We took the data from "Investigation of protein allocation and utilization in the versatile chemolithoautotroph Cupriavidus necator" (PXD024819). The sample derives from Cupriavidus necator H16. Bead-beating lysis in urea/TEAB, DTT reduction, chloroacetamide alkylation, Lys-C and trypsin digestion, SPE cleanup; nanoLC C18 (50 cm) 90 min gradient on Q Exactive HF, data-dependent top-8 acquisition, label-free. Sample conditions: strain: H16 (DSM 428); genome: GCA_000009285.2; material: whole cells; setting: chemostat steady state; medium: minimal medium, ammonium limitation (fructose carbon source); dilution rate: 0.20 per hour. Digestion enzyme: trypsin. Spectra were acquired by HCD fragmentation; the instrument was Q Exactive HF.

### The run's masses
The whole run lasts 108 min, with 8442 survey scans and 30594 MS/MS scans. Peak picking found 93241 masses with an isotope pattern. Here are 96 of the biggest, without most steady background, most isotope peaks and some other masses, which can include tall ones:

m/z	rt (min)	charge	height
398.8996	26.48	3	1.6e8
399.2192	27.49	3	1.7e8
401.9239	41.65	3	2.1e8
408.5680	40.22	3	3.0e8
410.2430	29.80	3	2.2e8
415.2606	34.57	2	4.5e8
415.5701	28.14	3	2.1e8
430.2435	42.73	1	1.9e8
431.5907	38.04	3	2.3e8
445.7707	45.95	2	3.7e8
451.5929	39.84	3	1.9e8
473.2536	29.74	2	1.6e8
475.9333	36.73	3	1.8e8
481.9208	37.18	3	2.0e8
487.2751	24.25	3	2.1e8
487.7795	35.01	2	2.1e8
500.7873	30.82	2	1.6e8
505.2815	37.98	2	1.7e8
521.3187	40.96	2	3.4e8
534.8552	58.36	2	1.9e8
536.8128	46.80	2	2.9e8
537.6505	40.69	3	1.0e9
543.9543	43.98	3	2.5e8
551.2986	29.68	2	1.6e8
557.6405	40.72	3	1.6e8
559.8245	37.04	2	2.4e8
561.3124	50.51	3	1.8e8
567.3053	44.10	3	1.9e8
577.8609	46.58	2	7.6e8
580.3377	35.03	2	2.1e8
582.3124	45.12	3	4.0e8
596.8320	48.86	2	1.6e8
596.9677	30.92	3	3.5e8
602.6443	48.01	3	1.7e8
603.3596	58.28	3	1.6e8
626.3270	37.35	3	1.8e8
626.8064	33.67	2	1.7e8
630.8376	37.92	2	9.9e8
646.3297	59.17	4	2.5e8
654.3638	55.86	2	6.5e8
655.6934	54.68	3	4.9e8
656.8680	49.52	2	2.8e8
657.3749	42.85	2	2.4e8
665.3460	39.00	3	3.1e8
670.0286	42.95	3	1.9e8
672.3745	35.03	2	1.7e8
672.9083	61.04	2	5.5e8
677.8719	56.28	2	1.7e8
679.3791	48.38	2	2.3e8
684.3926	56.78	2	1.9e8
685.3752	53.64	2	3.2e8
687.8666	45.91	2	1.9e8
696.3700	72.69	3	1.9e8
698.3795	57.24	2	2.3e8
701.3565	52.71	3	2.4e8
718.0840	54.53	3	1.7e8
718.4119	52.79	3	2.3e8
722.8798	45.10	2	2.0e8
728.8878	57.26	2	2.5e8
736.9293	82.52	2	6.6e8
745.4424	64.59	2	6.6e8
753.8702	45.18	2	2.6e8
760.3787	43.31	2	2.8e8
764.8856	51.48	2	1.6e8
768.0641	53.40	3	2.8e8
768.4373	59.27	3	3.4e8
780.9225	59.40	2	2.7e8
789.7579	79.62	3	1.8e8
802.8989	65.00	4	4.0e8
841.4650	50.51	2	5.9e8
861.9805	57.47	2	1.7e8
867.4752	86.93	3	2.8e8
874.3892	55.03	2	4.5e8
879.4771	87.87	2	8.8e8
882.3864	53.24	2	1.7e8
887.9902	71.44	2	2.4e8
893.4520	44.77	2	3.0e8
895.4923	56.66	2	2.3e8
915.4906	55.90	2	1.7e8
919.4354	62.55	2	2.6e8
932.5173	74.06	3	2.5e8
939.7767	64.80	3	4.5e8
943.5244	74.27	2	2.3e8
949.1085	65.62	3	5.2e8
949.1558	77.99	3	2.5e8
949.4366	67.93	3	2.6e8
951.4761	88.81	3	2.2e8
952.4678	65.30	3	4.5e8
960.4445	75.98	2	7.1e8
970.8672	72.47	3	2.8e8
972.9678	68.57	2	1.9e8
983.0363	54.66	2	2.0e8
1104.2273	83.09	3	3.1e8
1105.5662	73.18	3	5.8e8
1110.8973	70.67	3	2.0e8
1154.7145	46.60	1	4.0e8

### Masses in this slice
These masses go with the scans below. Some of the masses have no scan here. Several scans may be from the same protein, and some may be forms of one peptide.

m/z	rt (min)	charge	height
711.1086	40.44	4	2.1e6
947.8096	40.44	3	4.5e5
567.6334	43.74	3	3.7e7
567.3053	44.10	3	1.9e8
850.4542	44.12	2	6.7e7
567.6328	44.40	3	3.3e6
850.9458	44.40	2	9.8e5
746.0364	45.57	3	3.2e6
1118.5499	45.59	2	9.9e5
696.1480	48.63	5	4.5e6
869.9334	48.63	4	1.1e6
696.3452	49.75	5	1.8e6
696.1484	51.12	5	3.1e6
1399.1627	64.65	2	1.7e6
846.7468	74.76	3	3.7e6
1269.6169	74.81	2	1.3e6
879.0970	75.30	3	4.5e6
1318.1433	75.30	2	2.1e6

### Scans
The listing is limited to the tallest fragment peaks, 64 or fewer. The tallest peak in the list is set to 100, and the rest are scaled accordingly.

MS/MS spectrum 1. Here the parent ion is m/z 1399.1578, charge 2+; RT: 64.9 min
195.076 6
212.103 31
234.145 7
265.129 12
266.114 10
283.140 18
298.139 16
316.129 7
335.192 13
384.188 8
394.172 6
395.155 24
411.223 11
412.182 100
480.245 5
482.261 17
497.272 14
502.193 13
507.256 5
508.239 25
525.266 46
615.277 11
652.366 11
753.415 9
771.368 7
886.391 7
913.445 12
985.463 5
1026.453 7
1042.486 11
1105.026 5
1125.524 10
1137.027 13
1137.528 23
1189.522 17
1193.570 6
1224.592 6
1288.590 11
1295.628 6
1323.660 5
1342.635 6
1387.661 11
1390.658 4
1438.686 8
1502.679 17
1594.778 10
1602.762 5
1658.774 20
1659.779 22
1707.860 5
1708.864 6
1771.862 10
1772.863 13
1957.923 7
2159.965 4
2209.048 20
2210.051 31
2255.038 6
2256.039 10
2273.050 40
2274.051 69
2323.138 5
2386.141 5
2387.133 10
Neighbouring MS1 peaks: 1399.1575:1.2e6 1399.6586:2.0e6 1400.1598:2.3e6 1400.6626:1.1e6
Candidate: NPAELPW(+31.99)GELGVDVVM(+15.99)EC(+57.02)TGLFTSK (prob. 85%)
Fragment assignments: b2-NH3 (195.076), b2 (212.103), y2 (234.145), b3-H2O (265.129), b3-NH3 (266.114), b3 (283.140), int. PAE (298.139), int. PW(+31.99) (316.129), y3 (335.192), a4 (384.188), b4-H2O (394.172), b4-NH3 (395.155), int. PAEL (411.223), b4 (412.182), y4 (482.261), a5 (497.272), int. PW(+31.99)GE (502.193), b5-H2O (507.256), b5-NH3 (508.239), b5 (525.266), int. PW(+31.99)GEL (615.277), y6 (652.366), y7 (753.415), y8 (913.445), b9 (1026.453), y9 (1042.486), y20-CH4SO²⁺ (1105.026), y10-CH4SO (1125.524), y20²⁺ (1137.027), y20²⁺ iso1 (1137.528), y10 (1189.522), y21²⁺ (1193.570), y11-CH4SO (1224.592), y11 (1288.590), b12 (1295.628), y12-CH4SO (1323.660), y12 (1387.661), y13-CH4SO (1438.686), y13 (1502.679), y15-CH4SO (1594.778), y15 (1658.774), y15 iso1 (1659.779), y16-CH4SO (1707.860), y16-CH4SO iso1 (1708.864), y16 (1771.862), y16 iso1 (1772.863), y18 (1957.923), y20-CH4SO (2209.048), y20-CH4SO iso1 (2210.051), y20-H2O (2255.038), y20-NH3 (2256.039), y20 (2273.050), y20 iso1 (2274.051), y21 (2386.141), y21 iso1 (2387.133)

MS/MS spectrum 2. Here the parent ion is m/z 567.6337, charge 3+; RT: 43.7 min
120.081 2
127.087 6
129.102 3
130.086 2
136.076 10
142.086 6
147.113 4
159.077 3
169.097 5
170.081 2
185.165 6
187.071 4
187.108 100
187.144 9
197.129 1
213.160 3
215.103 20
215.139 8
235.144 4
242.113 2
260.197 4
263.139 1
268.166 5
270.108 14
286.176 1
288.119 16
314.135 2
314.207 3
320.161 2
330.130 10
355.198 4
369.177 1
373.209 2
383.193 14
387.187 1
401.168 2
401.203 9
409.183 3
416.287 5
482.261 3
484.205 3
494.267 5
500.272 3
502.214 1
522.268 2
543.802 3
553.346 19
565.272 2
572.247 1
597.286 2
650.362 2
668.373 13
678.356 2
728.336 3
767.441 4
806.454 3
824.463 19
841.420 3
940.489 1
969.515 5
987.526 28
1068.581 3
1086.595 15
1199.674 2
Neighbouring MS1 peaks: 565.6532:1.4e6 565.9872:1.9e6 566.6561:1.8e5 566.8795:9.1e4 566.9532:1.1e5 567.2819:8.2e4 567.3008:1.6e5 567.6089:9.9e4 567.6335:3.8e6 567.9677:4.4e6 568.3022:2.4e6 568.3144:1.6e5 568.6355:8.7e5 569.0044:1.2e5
Candidate: DVDATIVYGVN(+0.98)HGVLK (prob. 99%)
Fragment assignments: y1-H2O (129.102), y1-NH3 (130.086), Y immonium (136.076), y1 (147.113), int. DA-CO (159.077), int. IV-CO (185.165), int. DA (187.071), a2 (187.108), int. TI-CO (187.144), int. TI-H2O (197.129), int. IV (213.160), b2 (215.103), int. TI (215.139), int. VY-CO (235.144), y2 (260.197), int. VY (263.139), int. ATI-H2O (268.166), int. DAT-H2O (270.108), int. ATI (286.176), int. DAT (288.119), int. TIV (314.207), int. VYG (320.161), b3 (330.130), int. VDAT (387.187), b4 (401.168), int. DATI (401.203), int. GVN(+0.98)H (409.183), y4 (416.287), b5-H2O (484.205), y9²⁺ (494.267), b5 (502.214), y10²⁺ (543.802), y5 (553.346), b6-H2O (597.286), y6 (668.373), y7 (767.441), y8 (824.463), y9 (987.526), y10 (1086.595), y11 (1199.674)

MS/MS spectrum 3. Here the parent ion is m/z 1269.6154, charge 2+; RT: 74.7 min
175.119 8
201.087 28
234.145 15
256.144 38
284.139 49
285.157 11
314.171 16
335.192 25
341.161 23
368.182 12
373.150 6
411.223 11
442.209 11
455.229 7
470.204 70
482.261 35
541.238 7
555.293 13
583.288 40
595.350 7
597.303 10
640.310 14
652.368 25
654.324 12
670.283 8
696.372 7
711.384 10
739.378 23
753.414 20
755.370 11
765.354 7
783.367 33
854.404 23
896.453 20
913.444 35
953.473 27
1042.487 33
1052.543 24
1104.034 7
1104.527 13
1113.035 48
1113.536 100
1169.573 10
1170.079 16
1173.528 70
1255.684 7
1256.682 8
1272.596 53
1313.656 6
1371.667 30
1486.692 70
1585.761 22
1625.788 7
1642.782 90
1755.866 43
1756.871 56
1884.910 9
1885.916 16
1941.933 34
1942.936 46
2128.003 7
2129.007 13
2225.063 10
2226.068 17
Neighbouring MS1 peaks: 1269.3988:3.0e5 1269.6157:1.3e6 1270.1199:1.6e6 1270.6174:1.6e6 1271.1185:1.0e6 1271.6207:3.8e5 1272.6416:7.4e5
Compared with scan 1, this peptide measures about 259.08 Da lighter. Recurring here: scan 1's y2, y3, y4, y6, y7, y8 and y9.
Candidate: AELPWGELGVDVVMEC(+57.02)TGLFTSK (prob. 99%)
Fragment assignments: b2 (201.087), y2 (234.145), int. PW-CO (256.144), int. PW (284.139), b3 (314.171), y3 (335.192), int. PWG (341.161), int. WGE (373.150), b4 (411.223), int. PWGE (470.204), y4 (482.261), int. PWGEL (583.288), y5 (595.350), b5 (597.303), int. PWGELG (640.310), y6 (652.368), b6 (654.324), y7 (753.414), a7 (755.370), b7-H2O (765.354), b7 (783.367), b8 (896.453), y8 (913.444), b9 (953.473), y9 (1042.487), b10 (1052.543), y20-H2O²⁺ (1104.034), y20-NH3²⁺ (1104.527), y20²⁺ (1113.035), y20²⁺ iso1 (1113.536), y21²⁺ (1169.573), y21²⁺ iso1 (1170.079), y10 (1173.528), y11 (1272.596), y12 (1371.667), y13 (1486.692), y14 (1585.761), b15 (1625.788), y15 (1642.782), y16 (1755.866), y16 iso1 (1756.871), y17 (1884.910), y17 iso1 (1885.916), y18 (1941.933), y18 iso1 (1942.936), y19 (2128.003), y19 iso1 (2129.007), y20 (2225.063), y20 iso1 (2226.068)

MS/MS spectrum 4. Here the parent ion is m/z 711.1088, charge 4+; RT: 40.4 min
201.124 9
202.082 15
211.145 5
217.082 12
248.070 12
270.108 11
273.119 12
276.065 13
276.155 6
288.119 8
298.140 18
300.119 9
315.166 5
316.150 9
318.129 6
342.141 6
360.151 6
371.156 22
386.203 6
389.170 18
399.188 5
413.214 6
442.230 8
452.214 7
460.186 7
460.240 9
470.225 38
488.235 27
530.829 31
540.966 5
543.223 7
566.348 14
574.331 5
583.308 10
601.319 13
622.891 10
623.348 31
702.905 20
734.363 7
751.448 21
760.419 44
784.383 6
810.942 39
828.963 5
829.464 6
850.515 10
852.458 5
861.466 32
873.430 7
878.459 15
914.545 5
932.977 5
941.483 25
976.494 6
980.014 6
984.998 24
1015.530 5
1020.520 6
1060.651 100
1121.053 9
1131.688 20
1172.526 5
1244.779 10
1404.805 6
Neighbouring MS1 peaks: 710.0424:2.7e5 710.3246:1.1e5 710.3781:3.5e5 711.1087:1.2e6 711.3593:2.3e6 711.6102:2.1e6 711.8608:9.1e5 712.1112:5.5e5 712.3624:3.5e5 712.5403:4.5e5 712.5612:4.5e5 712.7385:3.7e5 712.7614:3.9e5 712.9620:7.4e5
Candidate: ATDTVISNASC(+57.02)TTN(+0.98)C(+57.02)LAPLVKPLHEK (prob. 99%)
Fragment assignments: int. TV (201.124), int. SN (202.082), int. PL (211.145), int. TD (217.082), int. SC(+57.02) (248.070), b3-H2O (270.108), int. SNA (273.119), int. N(+0.98)C(+57.02) (276.065), y2 (276.155), b3 (288.119), int. DTV-H2O (298.140), int. TDT-H2O (300.119), int. ISN (315.166), int. DTV (316.150), int. TDT (318.129), int. SNAS (360.151), b4-H2O (371.156), int. ISNA (386.203), b4 (389.170), y3 (413.214), int. N(+0.98)C(+57.02)LA (460.186), a5 (460.240), b5-H2O (470.225), b5 (488.235), y9²⁺ (530.829), y14³⁺ (540.966), y10²⁺ (566.348), b6-H2O (583.308), b6 (601.319), y11²⁺ (622.891), y5 (623.348), y12²⁺ (702.905), y6 (751.448), y13²⁺ (760.419), b8-H2O (784.383), y14²⁺ (810.942), y7 (850.515), y15-H2O²⁺ (852.458), y15²⁺ (861.466), b9 (873.430), y16-NH3²⁺ (932.977), y16²⁺ (941.483), y17²⁺ (984.998), y18²⁺ (1020.520), y9 (1060.651), y20²⁺ (1121.053), y10 (1131.688), y11 (1244.779), y12 (1404.805)

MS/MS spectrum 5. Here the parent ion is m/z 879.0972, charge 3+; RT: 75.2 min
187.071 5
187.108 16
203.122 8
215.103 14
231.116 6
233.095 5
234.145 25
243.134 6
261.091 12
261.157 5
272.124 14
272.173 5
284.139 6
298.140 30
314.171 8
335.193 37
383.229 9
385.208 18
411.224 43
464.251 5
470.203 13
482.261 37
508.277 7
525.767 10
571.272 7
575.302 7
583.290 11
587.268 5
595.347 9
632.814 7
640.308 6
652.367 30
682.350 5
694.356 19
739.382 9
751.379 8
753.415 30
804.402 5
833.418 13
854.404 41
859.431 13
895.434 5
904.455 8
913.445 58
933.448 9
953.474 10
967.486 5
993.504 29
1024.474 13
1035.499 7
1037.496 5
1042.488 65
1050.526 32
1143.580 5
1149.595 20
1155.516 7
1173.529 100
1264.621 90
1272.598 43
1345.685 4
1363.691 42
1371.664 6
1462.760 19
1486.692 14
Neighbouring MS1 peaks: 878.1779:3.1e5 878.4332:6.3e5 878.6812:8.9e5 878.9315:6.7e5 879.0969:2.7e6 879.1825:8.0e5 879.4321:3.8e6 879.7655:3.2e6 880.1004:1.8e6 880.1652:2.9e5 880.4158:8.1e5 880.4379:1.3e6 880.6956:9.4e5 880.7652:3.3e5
Against scan 3, the neutral mass is about 97.05 Da heavier. Shared peaks include scan 3's y6, y7, y8, y9, y10, y11, y12 and y13. Shifted by that mass: scan 3's b2 to 298.140 (b3 here), b3 to 411.224 (b4 here), b4 to 508.277 (b5 here), b5 to 694.356 (b6 here), b6 to 751.379 (b7 here).
Candidate: PAELPWGELGVDVVMEC(+57.02)TGLFTSK (prob. 99%)
Fragment assignments: int. GE (187.071), int. VD-CO (187.108), int. VM-CO (203.122), int. VD (215.103), int. VM (231.116), int. ME-CO (233.095), y2 (234.145), int. EL (243.134), int. ME (261.091), int. GVD (272.124), int. PW (284.139), b3 (298.140), int. AEL (314.171), y3 (335.193), a4 (383.229), int. LGVD (385.208), b4 (411.224), y4-H2O (464.251), int. PWGE (470.203), y4 (482.261), b5 (508.277), int. PWGEL (583.290), y10²⁺ (587.268), y5 (595.347), int. PWGELG (640.308), y6 (652.367), b6 (694.356), b7 (751.379), y7 (753.415), y8-H2O (895.434), y8 (913.445), b9 (993.504), y9-H2O (1024.474), y9 (1042.488), b10 (1050.526), b11 (1149.595), y10-H2O (1155.516), y10 (1173.529), b12 (1264.621), y11 (1272.598), b13-H2O (1345.685), b13 (1363.691), y12 (1371.664), b14 (1462.760), y13 (1486.692)

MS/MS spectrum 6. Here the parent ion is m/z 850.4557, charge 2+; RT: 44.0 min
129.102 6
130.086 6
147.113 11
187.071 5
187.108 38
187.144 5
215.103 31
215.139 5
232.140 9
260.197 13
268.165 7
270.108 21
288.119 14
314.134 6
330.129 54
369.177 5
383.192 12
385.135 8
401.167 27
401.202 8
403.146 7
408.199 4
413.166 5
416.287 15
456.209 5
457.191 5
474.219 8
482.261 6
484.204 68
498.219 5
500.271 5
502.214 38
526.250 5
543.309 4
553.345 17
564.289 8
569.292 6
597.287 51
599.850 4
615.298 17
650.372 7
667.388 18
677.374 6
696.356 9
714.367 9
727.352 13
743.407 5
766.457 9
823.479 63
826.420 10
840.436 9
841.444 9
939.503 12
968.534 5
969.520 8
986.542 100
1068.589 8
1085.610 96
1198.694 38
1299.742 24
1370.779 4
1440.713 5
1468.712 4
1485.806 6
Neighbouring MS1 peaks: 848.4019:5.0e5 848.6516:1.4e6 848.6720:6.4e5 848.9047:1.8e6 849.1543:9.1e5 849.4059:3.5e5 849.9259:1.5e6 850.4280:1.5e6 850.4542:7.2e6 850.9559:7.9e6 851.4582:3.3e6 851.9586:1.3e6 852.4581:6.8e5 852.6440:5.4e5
Against scan 2, the neutral mass is about 0.98 Da lighter. Shared peaks include scan 2's b2, b3, b4, b5, y1, y2, y4 and y5. Shifted by that mass: scan 2's y6 to 667.388, y7 to 766.457, y8 to 823.479, y9 to 986.542, y10 to 1085.610.
Candidate: DVDATIVYGVNHGVLK (prob. 99%)
Fragment assignments: y1-H2O (129.102), y1-NH3 (130.086), y1 (147.113), int. DA (187.071), a2 (187.108), int. TI-CO (187.144), b2 (215.103), int. TI (215.139), y2 (260.197), int. DAT-H2O (270.108), int. DAT (288.119), b3 (330.129), b4 (401.167), int. DATI (401.202), int. GVNH (408.199), y4 (416.287), a5 (474.219), b5-H2O (484.204), b5 (502.214), y10²⁺ (543.309), y5 (553.345), b6-H2O (597.287), y11²⁺ (599.850), b6 (615.298), y12²⁺ (650.372), y6 (667.388), y13-NH3²⁺ (677.374), b7-H2O (696.356), b7 (714.367), y14²⁺ (743.407), y7 (766.457), y8 (823.479), prec-H2O²⁺ (841.444), y9-NH3 (969.520), y9 (986.542), y10-NH3 (1068.589), y10 (1085.610), y11 (1198.694), y12 (1299.742), y13 (1370.779), b14 (1440.713), y14 (1485.806)

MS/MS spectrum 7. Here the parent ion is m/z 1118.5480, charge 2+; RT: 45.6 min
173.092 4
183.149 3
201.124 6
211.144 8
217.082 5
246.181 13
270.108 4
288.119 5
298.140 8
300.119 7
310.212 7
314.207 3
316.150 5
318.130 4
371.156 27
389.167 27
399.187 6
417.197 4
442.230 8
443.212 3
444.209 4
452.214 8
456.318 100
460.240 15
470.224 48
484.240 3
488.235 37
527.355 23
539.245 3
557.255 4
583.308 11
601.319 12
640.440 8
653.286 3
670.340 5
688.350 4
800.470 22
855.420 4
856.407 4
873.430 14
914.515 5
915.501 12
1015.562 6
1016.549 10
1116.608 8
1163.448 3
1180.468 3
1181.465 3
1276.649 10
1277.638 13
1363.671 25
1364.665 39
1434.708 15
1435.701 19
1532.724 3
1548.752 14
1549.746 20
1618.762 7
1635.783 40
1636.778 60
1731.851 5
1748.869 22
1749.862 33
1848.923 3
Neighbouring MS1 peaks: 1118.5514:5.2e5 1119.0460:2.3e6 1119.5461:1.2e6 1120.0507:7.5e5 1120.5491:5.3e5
Against scan 4, this peptide measures about 605.32 Da lighter. Recurring here: that scan's b3, b4, b5, b6 and b9.
Candidate: ATDTVISNASC(+57.02)TTNC(+57.02)LAPLVK (prob. 99%)
Fragment assignments: b2 (173.092), int. PL-CO (183.149), int. TV (201.124), int. PL (211.144), int. TD (217.082), y2 (246.181), b3-H2O (270.108), b3 (288.119), int. DTV-H2O (298.140), int. TDT-H2O (300.119), int. PLV (310.212), int. TVI (314.207), int. DTV (316.150), int. TDT (318.130), b4-H2O (371.156), b4 (389.167), int. TDTV (417.197), y4 (456.318), a5 (460.240), b5-H2O (470.224), b5 (488.235), y5 (527.355), b6-H2O (583.308), b6 (601.319), y6 (640.440), b7-H2O (670.340), b7 (688.350), y7 (800.470), b9-H2O (855.420), b9-NH3 (856.407), b9 (873.430), y8 (914.515), y9 (1015.562), y10 (1116.608), y11 (1276.649), y12 (1363.671), y12 iso1 (1364.665), y13 (1434.708), y13 iso1 (1435.701), y14 (1548.752), y14 iso1 (1549.746), y15-NH3 (1618.762), y15 (1635.783), y15 iso1 (1636.778), y16-NH3 (1731.851), y16 (1748.869), y16 iso1 (1749.862)

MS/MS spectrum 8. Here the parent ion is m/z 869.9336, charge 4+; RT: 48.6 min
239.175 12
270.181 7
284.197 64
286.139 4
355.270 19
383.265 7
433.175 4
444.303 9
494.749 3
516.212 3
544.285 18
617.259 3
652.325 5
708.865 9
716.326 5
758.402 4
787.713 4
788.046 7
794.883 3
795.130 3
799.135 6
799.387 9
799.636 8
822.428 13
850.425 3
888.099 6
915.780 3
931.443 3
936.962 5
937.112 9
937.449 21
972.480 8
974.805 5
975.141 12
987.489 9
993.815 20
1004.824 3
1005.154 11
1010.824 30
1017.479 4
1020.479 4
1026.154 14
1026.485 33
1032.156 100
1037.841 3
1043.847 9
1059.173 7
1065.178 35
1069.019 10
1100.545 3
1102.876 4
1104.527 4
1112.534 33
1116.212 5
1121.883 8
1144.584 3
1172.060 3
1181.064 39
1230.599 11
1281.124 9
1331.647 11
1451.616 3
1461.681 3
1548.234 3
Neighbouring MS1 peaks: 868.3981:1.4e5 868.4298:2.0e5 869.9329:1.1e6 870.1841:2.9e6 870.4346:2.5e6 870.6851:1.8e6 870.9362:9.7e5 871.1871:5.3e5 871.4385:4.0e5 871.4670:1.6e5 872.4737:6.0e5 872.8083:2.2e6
Candidate: LGLVN(+0.98)GLM(+15.99)TTVHSYTNDQVLTDVYHEDLRR (prob. 90%)
Fragment assignments: int. GLV (270.181), b3 (284.197), int. N(+0.98)GL (286.139), a4 (355.270), b4 (383.265), int. N(+0.98)GLM(+15.99) (433.175), y3 (444.303), y7²⁺ (494.749), y8²⁺ (544.285), y10²⁺ (652.325), y11²⁺ (708.865), y12²⁺ (758.402), y19³⁺ (787.713), y19³⁺ iso1 (788.046), y27⁴⁺ (799.135), y27⁴⁺ iso1 (799.387), y27⁴⁺ iso2 (799.636), y13²⁺ (822.428), y22³⁺ (888.099), y15²⁺ (936.962), y23³⁺ (937.112), y23³⁺ iso1 (937.449), y24³⁺ (974.805), y24³⁺ iso1 (975.141), y16²⁺ (987.489), y25³⁺ (993.815), y26³⁺ (1032.156), y27³⁺ (1065.178), y17²⁺ (1069.019), y28³⁺ (1102.876), y18²⁺ (1112.534), y29³⁺ (1121.883), y19-H2O²⁺ (1172.060), y19²⁺ (1181.064), y20²⁺ (1230.599), y21²⁺ (1281.124), y22²⁺ (1331.647)

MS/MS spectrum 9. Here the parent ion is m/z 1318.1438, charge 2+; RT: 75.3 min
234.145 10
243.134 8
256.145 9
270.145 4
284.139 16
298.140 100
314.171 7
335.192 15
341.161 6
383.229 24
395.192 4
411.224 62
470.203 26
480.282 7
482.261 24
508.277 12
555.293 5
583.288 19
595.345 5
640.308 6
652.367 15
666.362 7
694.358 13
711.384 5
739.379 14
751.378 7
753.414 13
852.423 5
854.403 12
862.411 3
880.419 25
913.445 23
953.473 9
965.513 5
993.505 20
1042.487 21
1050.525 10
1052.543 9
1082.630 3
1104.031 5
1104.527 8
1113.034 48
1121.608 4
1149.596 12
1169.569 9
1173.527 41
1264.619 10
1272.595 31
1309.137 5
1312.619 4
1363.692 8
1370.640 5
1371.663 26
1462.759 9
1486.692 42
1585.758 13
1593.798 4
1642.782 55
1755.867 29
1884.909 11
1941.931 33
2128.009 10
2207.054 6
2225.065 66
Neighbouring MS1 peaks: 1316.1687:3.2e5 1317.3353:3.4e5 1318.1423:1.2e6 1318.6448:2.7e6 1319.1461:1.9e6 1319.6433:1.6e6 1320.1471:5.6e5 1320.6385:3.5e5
Same neutral mass as scan 5, in a different charge state and at about the same time. The peaks in common include scan 5's y6, y7, y8, y9, y10, y11, y12 and y13.
Candidate: PAELPWGELGVDVVMEC(+57.02)TGLFTSK (prob. 99%)
Fragment assignments: y2 (234.145), int. EL (243.134), int. PW-CO (256.145), a3 (270.145), int. PW (284.139), b3 (298.140), int. AEL (314.171), y3 (335.192), int. PWG (341.161), a4 (383.229), b4 (411.224), int. PWGE (470.203), a5 (480.282), y4 (482.261), b5 (508.277), int. PWGEL (583.288), y5 (595.345), int. PWGELG (640.308), y6 (652.367), a6 (666.362), b6 (694.358), b7 (751.378), y7 (753.414), a8 (852.423), b8-H2O (862.411), b8 (880.419), y8 (913.445), a9 (965.513), b9 (993.505), y9 (1042.487), b10 (1050.525), y20-H2O²⁺ (1104.031), y20-NH3²⁺ (1104.527), y20²⁺ (1113.034), b11 (1149.596), y21²⁺ (1169.569), y10 (1173.527), b12 (1264.619), y11 (1272.595), prec-H2O²⁺ (1309.137), b13 (1363.692), y12 (1371.663), b14 (1462.759), y13 (1486.692), y14 (1585.758), b15 (1593.798), y15 (1642.782), y16 (1755.867), y17 (1884.909), y18 (1941.931), y19 (2128.009), y20-H2O (2207.054), y20 (2225.065)

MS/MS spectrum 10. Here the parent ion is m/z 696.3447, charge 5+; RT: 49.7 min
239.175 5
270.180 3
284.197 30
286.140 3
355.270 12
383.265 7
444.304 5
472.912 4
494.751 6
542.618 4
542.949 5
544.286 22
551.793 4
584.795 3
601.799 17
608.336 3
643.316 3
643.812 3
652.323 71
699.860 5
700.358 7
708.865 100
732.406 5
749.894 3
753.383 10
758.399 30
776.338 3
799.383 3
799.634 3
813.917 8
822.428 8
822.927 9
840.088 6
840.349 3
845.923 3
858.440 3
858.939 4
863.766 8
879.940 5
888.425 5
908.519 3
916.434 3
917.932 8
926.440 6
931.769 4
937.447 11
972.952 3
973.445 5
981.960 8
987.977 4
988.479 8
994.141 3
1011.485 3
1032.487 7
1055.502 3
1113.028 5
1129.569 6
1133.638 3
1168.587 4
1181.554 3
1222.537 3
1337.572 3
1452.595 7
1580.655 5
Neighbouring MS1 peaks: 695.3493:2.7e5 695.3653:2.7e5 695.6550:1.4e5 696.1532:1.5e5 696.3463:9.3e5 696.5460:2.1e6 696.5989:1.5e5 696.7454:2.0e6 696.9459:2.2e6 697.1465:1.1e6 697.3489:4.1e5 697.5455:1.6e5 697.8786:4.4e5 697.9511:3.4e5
Relative to scan 8, this peptide measures about 0.98 Da heavier. The peaks in common include that scan's b4, y3, y7²⁺, y8²⁺, y10²⁺, y11²⁺, y12²⁺ and y13²⁺. Moved by the same mass, divided by the ion's charge: that scan's y15²⁺ to 937.447, y16²⁺ to 987.977, y18²⁺ to 1113.028, y19²⁺ to 1181.554, y22³⁺ to 888.425.
Candidate: LGLVN(+0.98)GLM(+15.99)TTVHSYTN(+0.98)DQVLTDVYHEDLRR (prob. 90%)
Fragment assignments: int. GLV (270.180), b3 (284.197), int. N(+0.98)GL (286.140), a4 (355.270), b4 (383.265), y3 (444.304), y11³⁺ (472.912), y7²⁺ (494.751), y8²⁺ (544.286), y9²⁺ (601.799), y10-H2O²⁺ (643.316), y10-NH3²⁺ (643.812), y10²⁺ (652.323), y11-H2O²⁺ (699.860), y11-NH3²⁺ (700.358), y11²⁺ (708.865), y12²⁺ (758.399), y13-NH3²⁺ (813.917), y13²⁺ (822.428), y13²⁺ iso1 (822.927), y14²⁺ (879.940), y22³⁺ (888.425), b17²⁺ (917.932), y15²⁺ (937.447), b18-H2O²⁺ (972.952), b18-NH3²⁺ (973.445), b18²⁺ (981.960), y16²⁺ (987.977), y16²⁺ iso1 (988.479), y25³⁺ (994.141), y26³⁺ (1032.487), y18²⁺ (1113.028), y19²⁺ (1181.554)

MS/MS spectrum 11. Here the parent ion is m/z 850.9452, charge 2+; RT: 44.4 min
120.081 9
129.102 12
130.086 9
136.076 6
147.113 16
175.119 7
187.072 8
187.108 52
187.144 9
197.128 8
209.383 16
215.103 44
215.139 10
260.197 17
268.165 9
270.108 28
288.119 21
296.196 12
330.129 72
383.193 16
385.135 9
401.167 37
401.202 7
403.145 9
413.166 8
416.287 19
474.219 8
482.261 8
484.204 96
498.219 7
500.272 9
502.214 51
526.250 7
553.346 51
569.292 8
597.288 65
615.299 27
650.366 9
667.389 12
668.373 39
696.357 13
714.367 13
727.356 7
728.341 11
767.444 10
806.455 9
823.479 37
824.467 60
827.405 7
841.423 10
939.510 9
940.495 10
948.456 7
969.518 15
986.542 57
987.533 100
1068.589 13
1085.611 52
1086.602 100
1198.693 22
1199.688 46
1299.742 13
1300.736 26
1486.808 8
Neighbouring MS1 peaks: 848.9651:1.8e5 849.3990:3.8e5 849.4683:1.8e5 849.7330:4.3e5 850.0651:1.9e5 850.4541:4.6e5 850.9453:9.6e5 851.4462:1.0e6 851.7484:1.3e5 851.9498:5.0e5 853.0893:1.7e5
The same neutral mass as scan 2, at another charge. Shared peaks include scan 2's y4, y5, y6, y7, y8, y9, y10 and y11.
Candidate: DVDATIVYGVN(+0.98)HGVLK (prob. 95%)
Fragment assignments: y1-H2O (129.102), y1-NH3 (130.086), Y immonium (136.076), y1 (147.113), int. DA (187.072), a2 (187.108), int. TI-CO (187.144), int. TI-H2O (197.128), b2 (215.103), int. TI (215.139), y2 (260.197), int. DAT-H2O (270.108), int. DAT (288.119), b3 (330.129), b4 (401.167), int. DATI (401.202), y4 (416.287), a5 (474.219), b5-H2O (484.204), b5 (502.214), y5 (553.346), b6-H2O (597.288), b6 (615.299), y6 (668.373), b7-H2O (696.357), b7 (714.367), y7 (767.444), y8 (824.467), y9 (987.533), y10 (1086.602), y11 (1199.688), y12 (1300.736)

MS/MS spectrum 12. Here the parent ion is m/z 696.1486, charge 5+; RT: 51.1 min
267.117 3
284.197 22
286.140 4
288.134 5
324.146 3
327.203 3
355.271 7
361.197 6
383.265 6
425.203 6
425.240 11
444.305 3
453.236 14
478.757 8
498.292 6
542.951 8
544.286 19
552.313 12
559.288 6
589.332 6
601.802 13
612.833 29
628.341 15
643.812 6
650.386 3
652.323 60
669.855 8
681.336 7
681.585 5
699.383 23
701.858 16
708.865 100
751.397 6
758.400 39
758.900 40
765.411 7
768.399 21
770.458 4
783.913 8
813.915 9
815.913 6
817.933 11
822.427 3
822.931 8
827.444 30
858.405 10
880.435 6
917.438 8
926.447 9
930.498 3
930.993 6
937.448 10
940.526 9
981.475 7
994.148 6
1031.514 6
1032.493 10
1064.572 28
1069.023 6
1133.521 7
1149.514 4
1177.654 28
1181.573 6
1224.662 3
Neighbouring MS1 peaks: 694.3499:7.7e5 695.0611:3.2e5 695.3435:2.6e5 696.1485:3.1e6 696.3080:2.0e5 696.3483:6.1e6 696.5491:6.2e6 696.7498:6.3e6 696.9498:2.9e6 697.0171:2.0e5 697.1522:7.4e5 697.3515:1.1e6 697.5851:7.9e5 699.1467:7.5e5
The same neutral mass as scan 8, in a different charge state, but 2 min later. Shared peaks include scan 8's b4, y3, y8²⁺, y10²⁺, y11²⁺, y12²⁺, y13²⁺ and y17²⁺.
Candidate: LGLVN(+0.98)GLM(+15.99)TTVHSYTNDQVLTDVYHEDLRR (prob. 80%)
Fragment assignments: b3 (284.197), int. N(+0.98)GL (286.140), a4 (355.271), b4 (383.265), y3 (444.305), b5 (498.292), y8²⁺ (544.286), y9²⁺ (601.802), y10-NH3²⁺ (643.812), b7-H2O (650.386), y10²⁺ (652.323), y11²⁺ (708.865), y12²⁺ (758.400), y12²⁺ iso1 (758.900), y13-NH3²⁺ (813.915), y13²⁺ (822.427), b17²⁺ (917.438), b18²⁺ (981.475), y17²⁺ (1069.023)

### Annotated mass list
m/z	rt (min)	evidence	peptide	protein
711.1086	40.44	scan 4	ATDTVISNASC(+57.02)TTN(+0.98)C(+57.02)LAPLVKPLHEK	cbbGC (or a close relative)
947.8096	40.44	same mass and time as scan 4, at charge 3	ATDTVISNASC(+57.02)TTN(+0.98)C(+57.02)LAPLVKPLHEK	cbbGC (or a close relative)
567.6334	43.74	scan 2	DVDATIVYGVN(+0.98)HGVLK	cbbGC (or a close relative)
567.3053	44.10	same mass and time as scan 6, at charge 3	DVDATIVYGVNHGVLK	cbbGC (or a close relative)
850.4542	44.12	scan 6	DVDATIVYGVNHGVLK	cbbGC (or a close relative)
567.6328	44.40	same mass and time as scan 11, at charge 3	DVDATIVYGVN(+0.98)HGVLK	cbbGC (or a close relative)
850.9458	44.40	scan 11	DVDATIVYGVN(+0.98)HGVLK	cbbGC (or a close relative)
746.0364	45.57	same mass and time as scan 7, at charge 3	ATDTVISNASC(+57.02)TTNC(+57.02)LAPLVK	cbbGC (or a close relative)
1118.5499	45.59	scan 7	ATDTVISNASC(+57.02)TTNC(+57.02)LAPLVK	cbbGC (or a close relative)
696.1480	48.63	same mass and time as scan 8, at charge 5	LGLVN(+0.98)GLM(+15.99)TTVHSYTNDQVLTDVYHEDLRR	cbbGC
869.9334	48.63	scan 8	LGLVN(+0.98)GLM(+15.99)TTVHSYTNDQVLTDVYHEDLRR	cbbGC
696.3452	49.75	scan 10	LGLVN(+0.98)GLM(+15.99)TTVHSYTN(+0.98)DQVLTDVYHEDLRR	cbbGC
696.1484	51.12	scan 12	LGLVN(+0.98)GLM(+15.99)TTVHSYTNDQVLTDVYHEDLRR (uncertain)	cbbGC, if the peptide is right
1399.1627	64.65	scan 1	NPAELPW(+31.99)GELGVDVVM(+15.99)EC(+57.02)TGLFTSK	cbbGC (or a close relative)
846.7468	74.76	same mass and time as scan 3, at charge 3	AELPWGELGVDVVMEC(+57.02)TGLFTSK	cbbGC (or a close relative)
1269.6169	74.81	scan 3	AELPWGELGVDVVMEC(+57.02)TGLFTSK	cbbGC (or a close relative)
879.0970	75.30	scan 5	PAELPWGELGVDVVMEC(+57.02)TGLFTSK	cbbGC (or a close relative)
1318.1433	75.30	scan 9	PAELPWGELGVDVVMEC(+57.02)TGLFTSK	cbbGC (or a close relative)

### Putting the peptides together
- Scans 1, 2, 3, 4, 5, 6, 7, 8, 9, 10 and 11: 7 peptides of Glyceraldehyde-3-phosphate dehydrogenase, chromosomal (cbbGC, P50321). These scans cover residues 82-106 and 129-200 of its 336 residues. 6 of the peptides could also come from a close relative. Scan 12 may belong here too.